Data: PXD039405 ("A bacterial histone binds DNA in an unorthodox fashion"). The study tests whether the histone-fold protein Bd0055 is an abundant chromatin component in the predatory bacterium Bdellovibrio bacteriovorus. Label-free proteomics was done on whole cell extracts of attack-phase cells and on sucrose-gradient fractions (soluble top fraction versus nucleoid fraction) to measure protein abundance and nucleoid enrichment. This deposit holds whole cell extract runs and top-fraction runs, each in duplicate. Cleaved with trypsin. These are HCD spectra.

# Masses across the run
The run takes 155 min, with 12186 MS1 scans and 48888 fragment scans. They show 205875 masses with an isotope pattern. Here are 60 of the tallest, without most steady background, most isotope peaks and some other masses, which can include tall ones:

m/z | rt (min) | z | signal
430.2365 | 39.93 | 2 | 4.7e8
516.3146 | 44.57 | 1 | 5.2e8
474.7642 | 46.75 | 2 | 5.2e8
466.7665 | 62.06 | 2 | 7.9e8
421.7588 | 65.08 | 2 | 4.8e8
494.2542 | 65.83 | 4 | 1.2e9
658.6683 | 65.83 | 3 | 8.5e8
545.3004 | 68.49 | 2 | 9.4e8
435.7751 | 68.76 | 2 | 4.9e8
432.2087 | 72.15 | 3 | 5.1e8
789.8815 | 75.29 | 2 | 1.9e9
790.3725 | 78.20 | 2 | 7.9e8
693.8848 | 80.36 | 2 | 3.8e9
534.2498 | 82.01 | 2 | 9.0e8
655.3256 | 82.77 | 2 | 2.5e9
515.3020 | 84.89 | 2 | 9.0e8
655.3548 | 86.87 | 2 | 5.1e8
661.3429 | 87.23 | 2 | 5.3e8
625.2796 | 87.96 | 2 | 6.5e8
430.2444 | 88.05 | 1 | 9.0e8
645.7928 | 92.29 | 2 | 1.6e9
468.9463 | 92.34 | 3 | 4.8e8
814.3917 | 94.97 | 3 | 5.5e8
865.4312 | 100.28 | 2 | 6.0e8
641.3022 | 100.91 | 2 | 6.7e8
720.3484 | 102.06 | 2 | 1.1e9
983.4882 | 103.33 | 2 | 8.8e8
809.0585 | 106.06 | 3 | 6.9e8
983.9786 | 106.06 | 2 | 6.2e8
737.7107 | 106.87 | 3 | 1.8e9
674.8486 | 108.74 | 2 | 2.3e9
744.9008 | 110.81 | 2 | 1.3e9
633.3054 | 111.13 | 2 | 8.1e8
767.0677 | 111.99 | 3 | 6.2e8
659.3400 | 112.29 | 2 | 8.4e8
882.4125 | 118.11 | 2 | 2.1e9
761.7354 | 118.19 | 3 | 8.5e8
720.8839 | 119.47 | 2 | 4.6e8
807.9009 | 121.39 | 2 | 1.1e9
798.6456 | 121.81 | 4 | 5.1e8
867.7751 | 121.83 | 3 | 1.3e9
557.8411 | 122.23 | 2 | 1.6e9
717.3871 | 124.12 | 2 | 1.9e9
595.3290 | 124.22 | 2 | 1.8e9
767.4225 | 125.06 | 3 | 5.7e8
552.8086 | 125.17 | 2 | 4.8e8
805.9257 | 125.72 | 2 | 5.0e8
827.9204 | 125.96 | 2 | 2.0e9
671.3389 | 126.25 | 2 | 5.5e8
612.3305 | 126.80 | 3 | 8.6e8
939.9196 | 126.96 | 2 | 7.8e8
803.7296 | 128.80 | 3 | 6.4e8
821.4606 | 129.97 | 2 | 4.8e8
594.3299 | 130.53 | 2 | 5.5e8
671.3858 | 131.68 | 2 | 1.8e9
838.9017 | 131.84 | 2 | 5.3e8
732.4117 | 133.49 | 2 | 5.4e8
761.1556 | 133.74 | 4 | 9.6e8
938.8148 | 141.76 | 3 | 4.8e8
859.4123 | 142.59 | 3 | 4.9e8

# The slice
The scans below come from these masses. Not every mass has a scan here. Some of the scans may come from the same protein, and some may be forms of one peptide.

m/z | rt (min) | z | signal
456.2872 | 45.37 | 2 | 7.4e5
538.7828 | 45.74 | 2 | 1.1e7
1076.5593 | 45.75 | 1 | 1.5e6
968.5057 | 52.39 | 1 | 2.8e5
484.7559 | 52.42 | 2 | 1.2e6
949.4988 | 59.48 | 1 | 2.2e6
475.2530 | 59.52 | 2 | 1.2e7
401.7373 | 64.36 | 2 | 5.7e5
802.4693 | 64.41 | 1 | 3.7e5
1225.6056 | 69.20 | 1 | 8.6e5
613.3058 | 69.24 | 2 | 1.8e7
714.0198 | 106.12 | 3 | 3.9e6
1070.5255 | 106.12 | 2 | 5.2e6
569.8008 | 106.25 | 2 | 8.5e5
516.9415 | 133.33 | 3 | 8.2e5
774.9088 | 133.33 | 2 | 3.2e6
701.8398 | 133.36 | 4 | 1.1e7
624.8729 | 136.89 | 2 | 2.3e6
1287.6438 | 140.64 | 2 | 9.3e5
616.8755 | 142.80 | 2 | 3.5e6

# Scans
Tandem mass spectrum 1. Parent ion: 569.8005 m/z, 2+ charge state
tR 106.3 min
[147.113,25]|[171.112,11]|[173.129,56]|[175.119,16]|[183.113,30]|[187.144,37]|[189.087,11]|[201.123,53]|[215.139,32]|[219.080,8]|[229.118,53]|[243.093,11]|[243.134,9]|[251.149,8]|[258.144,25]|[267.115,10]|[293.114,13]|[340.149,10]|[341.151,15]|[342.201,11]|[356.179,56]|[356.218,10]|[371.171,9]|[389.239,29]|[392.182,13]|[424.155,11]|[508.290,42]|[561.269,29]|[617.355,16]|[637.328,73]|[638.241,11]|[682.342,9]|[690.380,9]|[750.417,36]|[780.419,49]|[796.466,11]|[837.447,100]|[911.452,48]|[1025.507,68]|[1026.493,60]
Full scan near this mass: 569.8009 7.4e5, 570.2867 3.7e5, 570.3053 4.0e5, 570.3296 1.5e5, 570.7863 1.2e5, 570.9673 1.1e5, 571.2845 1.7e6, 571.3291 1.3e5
Call: LGMSIEAYVR
Reliability: 99%
Ions assigned:
[147.113,25] <unassigned>|[171.112,11] <b2>|[173.129,56] <unassigned>|[175.119,16] <y1>|[183.113,30] <unassigned>|[187.144,37] <unassigned>|[189.087,11] <unassigned>|[201.123,53] <unassigned>|[215.139,32] <unassigned>|[219.080,8] <unassigned>|[229.118,53] <unassigned>|[243.093,11] <unassigned>|[243.134,9] <unassigned>|[251.149,8] <unassigned>|[258.144,25] <unassigned>|[267.115,10] <unassigned>|[293.114,13] <unassigned>|[340.149,10] <unassigned>|[341.151,15] <unassigned>|[342.201,11] <unassigned>|[356.179,56] <unassigned>|[356.218,10] <unassigned>|[371.171,9] <b4-H2O>|[389.239,29] <unassigned>|[392.182,13] <unassigned>|[424.155,11] <unassigned>|[508.290,42] <y4>|[561.269,29] <unassigned>|[617.355,16] <unassigned>|[637.328,73] <y5>|[638.241,11] <unassigned>|[682.342,9] <unassigned>|[690.380,9] <unassigned>|[750.417,36] <y6>|[780.419,49] <unassigned>|[796.466,11] <unassigned>|[837.447,100] <y7>|[911.452,48] <unassigned>|[1025.507,68] <y9>|[1026.493,60] <unassigned>

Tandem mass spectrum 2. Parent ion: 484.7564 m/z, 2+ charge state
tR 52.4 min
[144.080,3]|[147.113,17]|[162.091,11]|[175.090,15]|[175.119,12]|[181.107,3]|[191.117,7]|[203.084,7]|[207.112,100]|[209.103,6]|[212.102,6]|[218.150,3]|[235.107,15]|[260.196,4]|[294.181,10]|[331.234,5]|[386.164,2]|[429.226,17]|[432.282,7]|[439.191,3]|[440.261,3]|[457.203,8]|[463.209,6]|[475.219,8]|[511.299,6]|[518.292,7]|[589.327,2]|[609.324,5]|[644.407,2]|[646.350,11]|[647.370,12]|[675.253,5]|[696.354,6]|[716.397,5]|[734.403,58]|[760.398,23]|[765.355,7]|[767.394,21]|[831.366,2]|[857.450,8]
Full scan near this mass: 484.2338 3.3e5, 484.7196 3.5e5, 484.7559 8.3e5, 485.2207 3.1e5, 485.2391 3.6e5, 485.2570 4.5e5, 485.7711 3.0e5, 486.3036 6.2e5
Call: SFSSQTALK
Reliability: 99%
Ions assigned:
[144.080,3] <unassigned>|[147.113,17] <y1>|[162.091,11] <unassigned>|[175.090,15] <unassigned>|[175.119,12] <unassigned>|[181.107,3] <unassigned>|[191.117,7] <unassigned>|[203.084,7] <unassigned>|[207.112,100] <a2>|[209.103,6] <unassigned>|[212.102,6] <unassigned>|[218.150,3] <unassigned>|[235.107,15] <b2>|[260.196,4] <y2>|[294.181,10] <unassigned>|[331.234,5] <y3>|[386.164,2] <unassigned>|[429.226,17] <unassigned>|[432.282,7] <y4>|[439.191,3] <unassigned>|[440.261,3] <unassigned>|[457.203,8] <unassigned>|[463.209,6] <unassigned>|[475.219,8] <unassigned>|[511.299,6] <unassigned>|[518.292,7] <unassigned>|[589.327,2] <unassigned>|[609.324,5] <unassigned>|[644.407,2] <unassigned>|[646.350,11] <unassigned>|[647.370,12] <y6>|[675.253,5] <unassigned>|[696.354,6] <unassigned>|[716.397,5] <y7-H2O>|[734.403,58] <y7>|[760.398,23] <unassigned>|[765.355,7] <unassigned>|[767.394,21] <unassigned>|[831.366,2] <unassigned>|[857.450,8] <unassigned>

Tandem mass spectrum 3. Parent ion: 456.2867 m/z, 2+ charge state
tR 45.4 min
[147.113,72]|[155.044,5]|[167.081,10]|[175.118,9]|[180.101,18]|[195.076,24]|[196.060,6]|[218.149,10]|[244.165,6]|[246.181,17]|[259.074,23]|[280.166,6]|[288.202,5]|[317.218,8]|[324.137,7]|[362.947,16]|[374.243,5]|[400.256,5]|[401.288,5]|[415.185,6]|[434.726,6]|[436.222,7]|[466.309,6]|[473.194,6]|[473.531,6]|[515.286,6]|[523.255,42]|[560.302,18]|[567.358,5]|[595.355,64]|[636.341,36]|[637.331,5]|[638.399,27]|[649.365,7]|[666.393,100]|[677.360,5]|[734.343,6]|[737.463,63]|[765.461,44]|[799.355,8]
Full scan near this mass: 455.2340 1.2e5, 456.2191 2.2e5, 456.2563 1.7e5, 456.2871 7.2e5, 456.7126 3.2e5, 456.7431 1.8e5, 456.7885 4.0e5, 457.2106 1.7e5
Call: RPVLEAVK
Reliability: 95%
Ions assigned:
[147.113,72] <y1>|[155.044,5] <unassigned>|[167.081,10] <unassigned>|[175.118,9] <unassigned>|[180.101,18] <unassigned>|[195.076,24] <unassigned>|[196.060,6] <unassigned>|[218.149,10] <unassigned>|[244.165,6] <unassigned>|[246.181,17] <y2>|[259.074,23] <unassigned>|[280.166,6] <unassigned>|[288.202,5] <unassigned>|[317.218,8] <y3>|[324.137,7] <unassigned>|[362.947,16] <unassigned>|[374.243,5] <unassigned>|[400.256,5] <unassigned>|[401.288,5] <unassigned>|[415.185,6] <unassigned>|[434.726,6] <unassigned>|[436.222,7] <unassigned>|[466.309,6] <b4>|[473.194,6] <unassigned>|[473.531,6] <unassigned>|[515.286,6] <unassigned>|[523.255,42] <unassigned>|[560.302,18] <unassigned>|[567.358,5] <a5>|[595.355,64] <b5>|[636.341,36] <unassigned>|[637.331,5] <unassigned>|[638.399,27] <a6>|[649.365,7] <b6-NH3>|[666.393,100] <b6>|[677.360,5] <unassigned>|[734.343,6] <unassigned>|[737.463,63] <a7>|[765.461,44] <b7>|[799.355,8] <unassigned>

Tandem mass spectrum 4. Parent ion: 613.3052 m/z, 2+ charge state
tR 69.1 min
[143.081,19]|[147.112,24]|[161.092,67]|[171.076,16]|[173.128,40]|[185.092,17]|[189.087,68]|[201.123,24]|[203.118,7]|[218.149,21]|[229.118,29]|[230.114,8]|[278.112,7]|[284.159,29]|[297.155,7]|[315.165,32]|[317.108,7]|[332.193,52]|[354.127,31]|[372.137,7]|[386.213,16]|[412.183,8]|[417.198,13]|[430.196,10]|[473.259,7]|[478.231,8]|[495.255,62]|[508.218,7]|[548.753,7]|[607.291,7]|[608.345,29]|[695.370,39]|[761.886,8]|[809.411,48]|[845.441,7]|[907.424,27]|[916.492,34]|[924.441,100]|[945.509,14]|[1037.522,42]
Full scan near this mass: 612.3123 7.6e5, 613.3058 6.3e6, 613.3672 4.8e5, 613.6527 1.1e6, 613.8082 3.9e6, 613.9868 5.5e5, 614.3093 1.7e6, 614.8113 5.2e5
Call: TSLDNSLYNAK
Reliability: 99%
Ions assigned:
[143.081,19] <unassigned>|[147.112,24] <y1>|[161.092,67] <a2>|[171.076,16] <b2-H2O>|[173.128,40] <unassigned>|[185.092,17] <unassigned>|[189.087,68] <b2>|[201.123,24] <y2-NH3>|[203.118,7] <unassigned>|[218.149,21] <y2>|[229.118,29] <int(LD)>|[230.114,8] <unassigned>|[278.112,7] <int(YN)>|[284.159,29] <b3-H2O>|[297.155,7] <unassigned>|[315.165,32] <y3-NH3>|[317.108,7] <int(DNS)>|[332.193,52] <y3>|[354.127,31] <unassigned>|[372.137,7] <unassigned>|[386.213,16] <unassigned>|[412.183,8] <unassigned>|[417.198,13] <b4>|[430.196,10] <unassigned>|[473.259,7] <unassigned>|[478.231,8] <y4-NH3>|[495.255,62] <y4>|[508.218,7] <unassigned>|[548.753,7] <unassigned>|[607.291,7] <unassigned>|[608.345,29] <y5>|[695.370,39] <y6>|[761.886,8] <unassigned>|[809.411,48] <y7>|[845.441,7] <unassigned>|[907.424,27] <y8-NH3>|[916.492,34] <unassigned>|[924.441,100] <y8>|[945.509,14] <unassigned>|[1037.522,42] <y9>

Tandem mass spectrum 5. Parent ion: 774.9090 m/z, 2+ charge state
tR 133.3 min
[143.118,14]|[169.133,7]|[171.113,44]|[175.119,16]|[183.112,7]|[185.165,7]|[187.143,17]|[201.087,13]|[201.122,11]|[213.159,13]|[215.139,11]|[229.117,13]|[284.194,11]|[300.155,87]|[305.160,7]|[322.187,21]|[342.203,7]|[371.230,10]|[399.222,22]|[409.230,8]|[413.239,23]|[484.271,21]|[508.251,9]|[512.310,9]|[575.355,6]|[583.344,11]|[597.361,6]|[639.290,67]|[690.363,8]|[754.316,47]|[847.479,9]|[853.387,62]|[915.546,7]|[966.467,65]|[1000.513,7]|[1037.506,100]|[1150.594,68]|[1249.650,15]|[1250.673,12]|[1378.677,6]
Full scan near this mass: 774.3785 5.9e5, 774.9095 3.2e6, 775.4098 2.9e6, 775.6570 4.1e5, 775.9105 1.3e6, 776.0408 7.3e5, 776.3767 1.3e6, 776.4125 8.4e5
Call: VAEVLALVDMGEFR
Reliability: 99%
Ions assigned:
[143.118,14] <a2>|[169.133,7] <unassigned>|[171.113,44] <b2>|[175.119,16] <y1>|[183.112,7] <unassigned>|[185.165,7] <int(VL-CO)>|[187.143,17] <unassigned>|[201.087,13] <int(AE)>|[201.122,11] <int(EV-CO)>|[213.159,13] <int(VL)>|[215.139,11] <unassigned>|[229.117,13] <int(EV)>|[284.194,11] <int(VLA)>|[300.155,87] <b3>|[305.160,7] <y2-NH3>|[322.187,21] <y2>|[342.203,7] <int(EVL)>|[371.230,10] <a4>|[399.222,22] <b4>|[409.230,8] <unassigned>|[413.239,23] <int(AEVL)>|[484.271,21] <unassigned>|[508.251,9] <y4>|[512.310,9] <b5>|[575.355,6] <unassigned>|[583.344,11] <b6>|[597.361,6] <unassigned>|[639.290,67] <y5>|[690.363,8] <unassigned>|[754.316,47] <y6>|[847.479,9] <unassigned>|[853.387,62] <y7>|[915.546,7] <unassigned>|[966.467,65] <y8>|[1000.513,7] <unassigned>|[1037.506,100] <y9>|[1150.594,68] <y10>|[1249.650,15] <y11>|[1250.673,12] <unassigned>|[1378.677,6] <unassigned>

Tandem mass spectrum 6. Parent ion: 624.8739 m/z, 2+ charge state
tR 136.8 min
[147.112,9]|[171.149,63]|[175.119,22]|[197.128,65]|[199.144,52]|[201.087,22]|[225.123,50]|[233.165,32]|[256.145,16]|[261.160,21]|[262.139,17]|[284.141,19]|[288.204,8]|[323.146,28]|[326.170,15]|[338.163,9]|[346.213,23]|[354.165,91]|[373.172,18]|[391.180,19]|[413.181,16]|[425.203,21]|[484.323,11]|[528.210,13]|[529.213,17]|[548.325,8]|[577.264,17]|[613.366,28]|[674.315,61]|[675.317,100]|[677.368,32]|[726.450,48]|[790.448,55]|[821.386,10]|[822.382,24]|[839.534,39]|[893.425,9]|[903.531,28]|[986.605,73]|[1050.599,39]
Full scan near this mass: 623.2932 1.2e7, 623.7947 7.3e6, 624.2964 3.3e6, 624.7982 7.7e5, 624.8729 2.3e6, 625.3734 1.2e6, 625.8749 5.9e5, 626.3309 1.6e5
Call: VVFLLEM(ox)LLR
Reliability: 99%
Ions assigned:
[147.112,9] <unassigned>|[171.149,63] <a2>|[175.119,22] <y1>|[197.128,65] <unassigned>|[199.144,52] <b2>|[201.087,22] <unassigned>|[225.123,50] <unassigned>|[233.165,32] <unassigned>|[256.145,16] <unassigned>|[261.160,21] <unassigned>|[262.139,17] <unassigned>|[284.141,19] <unassigned>|[288.204,8] <y2>|[323.146,28] <unassigned>|[326.170,15] <unassigned>|[338.163,9] <unassigned>|[346.213,23] <b3>|[354.165,91] <unassigned>|[373.172,18] <unassigned>|[391.180,19] <unassigned>|[413.181,16] <unassigned>|[425.203,21] <unassigned>|[484.323,11] <y4-CH4SO>|[528.210,13] <unassigned>|[529.213,17] <unassigned>|[548.325,8] <y4>|[577.264,17] <unassigned>|[613.366,28] <y5-CH4SO>|[674.315,61] <unassigned>|[675.317,100] <unassigned>|[677.368,32] <y5>|[726.450,48] <y6-CH4SO>|[790.448,55] <y6>|[821.386,10] <unassigned>|[822.382,24] <unassigned>|[839.534,39] <y7-CH4SO>|[893.425,9] <unassigned>|[903.531,28] <y7>|[986.605,73] <y8-CH4SO>|[1050.599,39] <y8>

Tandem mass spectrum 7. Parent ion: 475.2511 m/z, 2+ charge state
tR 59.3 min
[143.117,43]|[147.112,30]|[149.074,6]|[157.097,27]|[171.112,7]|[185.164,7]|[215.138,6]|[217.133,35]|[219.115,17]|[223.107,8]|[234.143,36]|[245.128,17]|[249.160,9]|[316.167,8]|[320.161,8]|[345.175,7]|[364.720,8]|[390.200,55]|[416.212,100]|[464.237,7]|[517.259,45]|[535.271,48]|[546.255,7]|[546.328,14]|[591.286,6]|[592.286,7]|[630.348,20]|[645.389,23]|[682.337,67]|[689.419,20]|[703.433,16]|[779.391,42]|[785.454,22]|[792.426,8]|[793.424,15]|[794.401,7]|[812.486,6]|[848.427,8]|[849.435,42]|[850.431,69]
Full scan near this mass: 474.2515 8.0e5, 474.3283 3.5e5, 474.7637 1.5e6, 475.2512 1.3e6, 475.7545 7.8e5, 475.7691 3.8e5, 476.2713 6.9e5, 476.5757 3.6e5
Call: VGYLTPGDK
Reliability: 95%
Ions assigned:
[143.117,43] <unassigned>|[147.112,30] <y1>|[149.074,6] <unassigned>|[157.097,27] <b2>|[171.112,7] <unassigned>|[185.164,7] <unassigned>|[215.138,6] <unassigned>|[217.133,35] <unassigned>|[219.115,17] <unassigned>|[223.107,8] <unassigned>|[234.143,36] <unassigned>|[245.128,17] <unassigned>|[249.160,9] <unassigned>|[316.167,8] <unassigned>|[320.161,8] <b3>|[345.175,7] <unassigned>|[364.720,8] <unassigned>|[390.200,55] <unassigned>|[416.212,100] <y4>|[464.237,7] <unassigned>|[517.259,45] <y5>|[535.271,48] <unassigned>|[546.255,7] <unassigned>|[546.328,14] <unassigned>|[591.286,6] <unassigned>|[592.286,7] <unassigned>|[630.348,20] <y6>|[645.389,23] <unassigned>|[682.337,67] <unassigned>|[689.419,20] <unassigned>|[703.433,16] <unassigned>|[779.391,42] <unassigned>|[785.454,22] <unassigned>|[792.426,8] <unassigned>|[793.424,15] <unassigned>|[794.401,7] <unassigned>|[812.486,6] <unassigned>|[848.427,8] <unassigned>|[849.435,42] <unassigned>|[850.431,69] <y8>
Another precursor seems to contribute: AVPFATESK, charge 2, m/z 475.25; its peaks: b2 171.112, y2 234.143, y4 464.237, y5 535.271, y6 682.337, y7 779.391

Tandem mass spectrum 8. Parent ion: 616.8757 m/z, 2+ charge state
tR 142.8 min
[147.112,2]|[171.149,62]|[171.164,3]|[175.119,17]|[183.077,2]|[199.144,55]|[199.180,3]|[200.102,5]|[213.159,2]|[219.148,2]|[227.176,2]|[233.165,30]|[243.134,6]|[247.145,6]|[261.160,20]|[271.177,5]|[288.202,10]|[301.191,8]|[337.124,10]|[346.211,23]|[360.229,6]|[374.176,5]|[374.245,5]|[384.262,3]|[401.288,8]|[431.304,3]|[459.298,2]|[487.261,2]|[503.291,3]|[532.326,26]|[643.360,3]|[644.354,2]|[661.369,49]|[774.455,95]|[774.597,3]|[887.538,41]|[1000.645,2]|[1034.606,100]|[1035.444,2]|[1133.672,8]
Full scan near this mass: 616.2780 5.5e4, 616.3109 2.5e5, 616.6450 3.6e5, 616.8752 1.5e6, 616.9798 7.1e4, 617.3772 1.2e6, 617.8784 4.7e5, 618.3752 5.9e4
Compared with scan 6, this peptide measures about 16.00 Da lighter. The peaks in common include scan 6's b2, b3, y1 and y2. Moved by the same mass: scan 6's y4 to 532.326, y5 to 661.369, y6 to 774.455, y7 to 887.538, y8 to 1034.606.
Call: VVFLLEMLLR
Reliability: 99%
Ions assigned:
[147.112,2] <unassigned>|[171.149,62] <a2>|[171.164,3] <unassigned>|[175.119,17] <y1>|[183.077,2] <unassigned>|[199.144,55] <b2>|[199.180,3] <int(LL-CO)>|[200.102,5] <unassigned>|[213.159,2] <unassigned>|[219.148,2] <int(VF-CO)>|[227.176,2] <int(LL)>|[233.165,30] <int(FL-CO)>|[243.134,6] <int(LE)>|[247.145,6] <int(VF)>|[261.160,20] <int(FL)>|[271.177,5] <y2-NH3>|[288.202,10] <y2>|[301.191,8] <unassigned>|[337.124,10] <unassigned>|[346.211,23] <b3>|[360.229,6] <int(VFL)>|[374.176,5] <int(LEM)>|[374.245,5] <int(FLL)>|[384.262,3] <y3-NH3>|[401.288,8] <y3>|[431.304,3] <a4>|[459.298,2] <b4>|[487.261,2] <int(LLEM)>|[503.291,3] <unassigned>|[532.326,26] <y4>|[643.360,3] <y5-H2O>|[644.354,2] <unassigned>|[661.369,49] <y5>|[774.455,95] <y6>|[774.597,3] <unassigned>|[887.538,41] <y7>|[1000.645,2] <unassigned>|[1034.606,100] <y8>|[1035.444,2] <unassigned>|[1133.672,8] <y9>

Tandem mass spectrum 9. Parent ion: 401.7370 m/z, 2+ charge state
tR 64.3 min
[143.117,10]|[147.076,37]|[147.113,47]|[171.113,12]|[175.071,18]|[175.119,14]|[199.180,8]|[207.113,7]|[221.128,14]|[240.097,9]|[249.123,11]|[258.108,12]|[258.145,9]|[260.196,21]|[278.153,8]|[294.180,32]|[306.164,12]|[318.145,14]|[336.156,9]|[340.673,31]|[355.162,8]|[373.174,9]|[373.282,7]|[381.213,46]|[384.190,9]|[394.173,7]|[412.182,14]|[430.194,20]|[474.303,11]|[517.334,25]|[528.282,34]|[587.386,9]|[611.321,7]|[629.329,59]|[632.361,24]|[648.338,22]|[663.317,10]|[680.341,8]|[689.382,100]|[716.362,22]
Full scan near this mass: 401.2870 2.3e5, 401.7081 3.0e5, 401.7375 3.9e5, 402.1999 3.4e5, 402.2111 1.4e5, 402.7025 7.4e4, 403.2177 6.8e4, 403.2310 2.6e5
Call: LGDGSLIK
Reliability: 99%
Ions assigned:
[143.117,10] <a2>|[147.076,37] <unassigned>|[147.113,47] <y1>|[171.113,12] <b2>|[175.071,18] <unassigned>|[175.119,14] <unassigned>|[199.180,8] <unassigned>|[207.113,7] <unassigned>|[221.128,14] <unassigned>|[240.097,9] <unassigned>|[249.123,11] <unassigned>|[258.108,12] <unassigned>|[258.145,9] <a3>|[260.196,21] <y2>|[278.153,8] <unassigned>|[294.180,32] <unassigned>|[306.164,12] <unassigned>|[318.145,14] <unassigned>|[336.156,9] <unassigned>|[340.673,31] <unassigned>|[355.162,8] <unassigned>|[373.174,9] <int(DGSL)>|[373.282,7] <y3>|[381.213,46] <unassigned>|[384.190,9] <unassigned>|[394.173,7] <unassigned>|[412.182,14] <b5-H2O>|[430.194,20] <b5>|[474.303,11] <unassigned>|[517.334,25] <y5>|[528.282,34] <unassigned>|[587.386,9] <unassigned>|[611.321,7] <unassigned>|[629.329,59] <unassigned>|[632.361,24] <y6>|[648.338,22] <unassigned>|[663.317,10] <unassigned>|[680.341,8] <unassigned>|[689.382,100] <y7>|[716.362,22] <unassigned>

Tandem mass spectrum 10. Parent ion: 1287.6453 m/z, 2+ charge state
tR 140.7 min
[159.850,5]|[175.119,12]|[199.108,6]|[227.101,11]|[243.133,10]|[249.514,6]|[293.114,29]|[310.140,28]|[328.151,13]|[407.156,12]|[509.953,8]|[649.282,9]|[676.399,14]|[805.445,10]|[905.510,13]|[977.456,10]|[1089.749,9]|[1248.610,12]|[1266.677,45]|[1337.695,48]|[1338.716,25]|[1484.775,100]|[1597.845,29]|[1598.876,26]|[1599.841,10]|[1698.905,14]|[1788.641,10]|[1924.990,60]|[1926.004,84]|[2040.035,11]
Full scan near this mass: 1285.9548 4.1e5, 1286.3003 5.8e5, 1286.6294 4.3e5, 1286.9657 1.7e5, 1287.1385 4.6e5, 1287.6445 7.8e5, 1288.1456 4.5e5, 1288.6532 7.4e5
Call: EIYENPETIFASQFVESTSLLR via the M+1 peak
Reliability: 90%
Ions assigned:
[159.850,5] <unassigned>|[175.119,12] <y1>|[199.108,6] <int(PE-CO)>|[227.101,11] <int(PE)>|[243.133,10] <b2>|[249.514,6] <unassigned>|[293.114,29] <int(YE)>|[310.140,28] <int(PET-H2O)>|[328.151,13] <int(PET)>|[407.156,12] <int(YEN)>|[509.953,8] <unassigned>|[649.282,9] <b5>|[676.399,14] <y6>|[805.445,10] <y7>|[905.510,13] <unassigned>|[977.456,10] <unassigned>|[1089.749,9] <unassigned>|[1248.610,12] <unassigned>|[1266.677,45] <y11>|[1337.695,48] <y12>|[1338.716,25] <unassigned>|[1484.775,100] <y13>|[1597.845,29] <y14>|[1598.876,26] <unassigned>|[1599.841,10] <unassigned>|[1698.905,14] <y15>|[1788.641,10] <unassigned>|[1924.990,60] <y17>|[1926.004,84] <y17 13C>|[2040.035,11] <unassigned>

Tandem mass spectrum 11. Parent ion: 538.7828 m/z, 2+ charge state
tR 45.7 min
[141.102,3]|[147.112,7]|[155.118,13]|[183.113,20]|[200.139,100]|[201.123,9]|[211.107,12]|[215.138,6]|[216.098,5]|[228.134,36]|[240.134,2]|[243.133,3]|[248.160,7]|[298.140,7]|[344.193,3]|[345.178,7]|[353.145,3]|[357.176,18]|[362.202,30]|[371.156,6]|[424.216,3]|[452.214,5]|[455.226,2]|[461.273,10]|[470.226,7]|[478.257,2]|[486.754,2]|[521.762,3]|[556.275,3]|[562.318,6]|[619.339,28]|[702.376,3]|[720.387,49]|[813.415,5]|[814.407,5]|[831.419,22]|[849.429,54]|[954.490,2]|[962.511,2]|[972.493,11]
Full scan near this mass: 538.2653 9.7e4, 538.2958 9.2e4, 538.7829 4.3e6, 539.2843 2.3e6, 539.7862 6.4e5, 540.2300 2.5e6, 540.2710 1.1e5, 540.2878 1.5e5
Call: NLETGTVNTK
Reliability: 99%
Ions assigned:
[141.102,3] <unassigned>|[147.112,7] <y1>|[155.118,13] <unassigned>|[183.113,20] <int(TV-H2O)>|[200.139,100] <a2>|[201.123,9] <int(TV)>|[211.107,12] <b2-NH3>|[215.138,6] <int(LE-CO)>|[216.098,5] <int(NT)>|[228.134,36] <b2>|[240.134,2] <unassigned>|[243.133,3] <int(LE)>|[248.160,7] <y2>|[298.140,7] <unassigned>|[344.193,3] <y3-H2O>|[345.178,7] <y3-NH3>|[353.145,3] <unassigned>|[357.176,18] <b3>|[362.202,30] <y3>|[371.156,6] <unassigned>|[424.216,3] <unassigned>|[452.214,5] <unassigned>|[455.226,2] <unassigned>|[461.273,10] <y4>|[470.226,7] <unassigned>|[478.257,2] <unassigned>|[486.754,2] <unassigned>|[521.762,3] <unassigned>|[556.275,3] <unassigned>|[562.318,6] <y5>|[619.339,28] <y6>|[702.376,3] <y7-H2O>|[720.387,49] <y7>|[813.415,5] <unassigned>|[814.407,5] <unassigned>|[831.419,22] <y8-H2O>|[849.429,54] <y8>|[954.490,2] <unassigned>|[962.511,2] <y9>|[972.493,11] <unassigned>

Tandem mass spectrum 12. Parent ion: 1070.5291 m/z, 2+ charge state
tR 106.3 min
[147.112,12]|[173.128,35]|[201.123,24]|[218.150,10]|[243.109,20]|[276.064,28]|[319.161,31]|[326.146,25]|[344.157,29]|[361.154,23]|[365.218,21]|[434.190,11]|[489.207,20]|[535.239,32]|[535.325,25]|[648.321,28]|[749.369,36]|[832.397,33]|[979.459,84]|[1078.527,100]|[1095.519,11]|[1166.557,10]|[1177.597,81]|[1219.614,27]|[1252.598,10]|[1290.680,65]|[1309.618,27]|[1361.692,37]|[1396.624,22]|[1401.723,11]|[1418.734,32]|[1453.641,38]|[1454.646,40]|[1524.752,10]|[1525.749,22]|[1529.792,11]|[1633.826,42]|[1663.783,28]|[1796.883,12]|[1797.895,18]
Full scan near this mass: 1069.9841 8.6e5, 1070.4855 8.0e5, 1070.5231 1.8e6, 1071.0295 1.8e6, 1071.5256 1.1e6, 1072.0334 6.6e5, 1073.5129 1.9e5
Call: GGQTYSQQLVVTETLTDGDK
Reliability: 99%
Ions assigned:
[147.112,12] <y1>|[173.128,35] <int(VT-CO)>|[201.123,24] <int(VT)>|[218.150,10] <unassigned>|[243.109,20] <b3>|[276.064,28] <unassigned>|[319.161,31] <y3>|[326.146,25] <b4-H2O>|[344.157,29] <b4>|[361.154,23] <unassigned>|[365.218,21] <unassigned>|[434.190,11] <y4>|[489.207,20] <b5-H2O>|[535.239,32] <y5>|[535.325,25] <unassigned>|[648.321,28] <y6>|[749.369,36] <y7>|[832.397,33] <unassigned>|[979.459,84] <y9>|[1078.527,100] <y10>|[1095.519,11] <unassigned>|[1166.557,10] <unassigned>|[1177.597,81] <y11>|[1219.614,27] <unassigned>|[1252.598,10] <unassigned>|[1290.680,65] <y12>|[1309.618,27] <unassigned>|[1361.692,37] <unassigned>|[1396.624,22] <unassigned>|[1401.723,11] <y13-NH3>|[1418.734,32] <y13>|[1453.641,38] <unassigned>|[1454.646,40] <unassigned>|[1524.752,10] <unassigned>|[1525.749,22] <unassigned>|[1529.792,11] <unassigned>|[1633.826,42] <y15>|[1663.783,28] <unassigned>|[1796.883,12] <y16>|[1797.895,18] <y16 13C>

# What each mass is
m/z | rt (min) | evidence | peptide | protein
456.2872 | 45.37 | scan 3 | RPVLEAVK | top6A
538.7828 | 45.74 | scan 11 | NLETGTVNTK | top6A
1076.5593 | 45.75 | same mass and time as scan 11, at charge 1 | NLETGTVNTK | top6A
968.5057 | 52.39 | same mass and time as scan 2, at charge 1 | SFSSQTALK | Spermidine/putrescine transport ATP-binding protein potA (Q6MN44)
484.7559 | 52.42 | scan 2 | SFSSQTALK | Spermidine/putrescine transport ATP-binding protein potA (Q6MN44)
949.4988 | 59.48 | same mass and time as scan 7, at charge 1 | VGYLTPGDK | top6A
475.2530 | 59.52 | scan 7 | VGYLTPGDK | top6A
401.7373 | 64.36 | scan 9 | LGDGSLIK | Spermidine/putrescine transport ATP-binding protein potA (Q6MN44)
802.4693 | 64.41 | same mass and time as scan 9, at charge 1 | LGDGSLIK | Spermidine/putrescine transport ATP-binding protein potA (Q6MN44)
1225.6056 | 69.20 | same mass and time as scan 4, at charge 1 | TSLDNSLYNAK | top6A
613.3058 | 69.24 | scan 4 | TSLDNSLYNAK | top6A
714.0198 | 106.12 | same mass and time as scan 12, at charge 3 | GGQTYSQQLVVTETLTDGDK | top6A
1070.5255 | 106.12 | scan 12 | GGQTYSQQLVVTETLTDGDK | top6A
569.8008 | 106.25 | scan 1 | LGMSIEAYVR | Spermidine/putrescine transport ATP-binding protein potA (Q6MN44)
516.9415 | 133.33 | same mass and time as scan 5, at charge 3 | VAEVLALVDMGEFR | Spermidine/putrescine transport ATP-binding protein potA (Q6MN44)
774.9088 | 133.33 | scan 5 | VAEVLALVDMGEFR | Spermidine/putrescine transport ATP-binding protein potA (Q6MN44)
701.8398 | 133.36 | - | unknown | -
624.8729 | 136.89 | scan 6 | VVFLLEM(ox)LLR | top6A
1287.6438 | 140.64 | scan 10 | EIYENPETIFASQFVESTSLLR via the M+1 peak | Spermidine/putrescine transport ATP-binding protein potA (Q6MN44)
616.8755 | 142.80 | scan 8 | VVFLLEMLLR | top6A

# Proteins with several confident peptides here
- Scans 1, 2, 5, 9 and 10: 5 peptides of Spermidine/putrescine transport ATP-binding protein potA (Bd1419, Q6MN44). These scans cover residues 10-18, 112-125, 218-239, 254-261 and 273-282 of its 292 residues.
- Scans 3, 4, 6, 7, 8, 11 and 12: 6 peptides of DNA topoisomerase (ATP-hydrolyzing) (top6A, Q6MJB7). These scans cover residues 34-61, 78-97 and 151-170 of its 387 residues.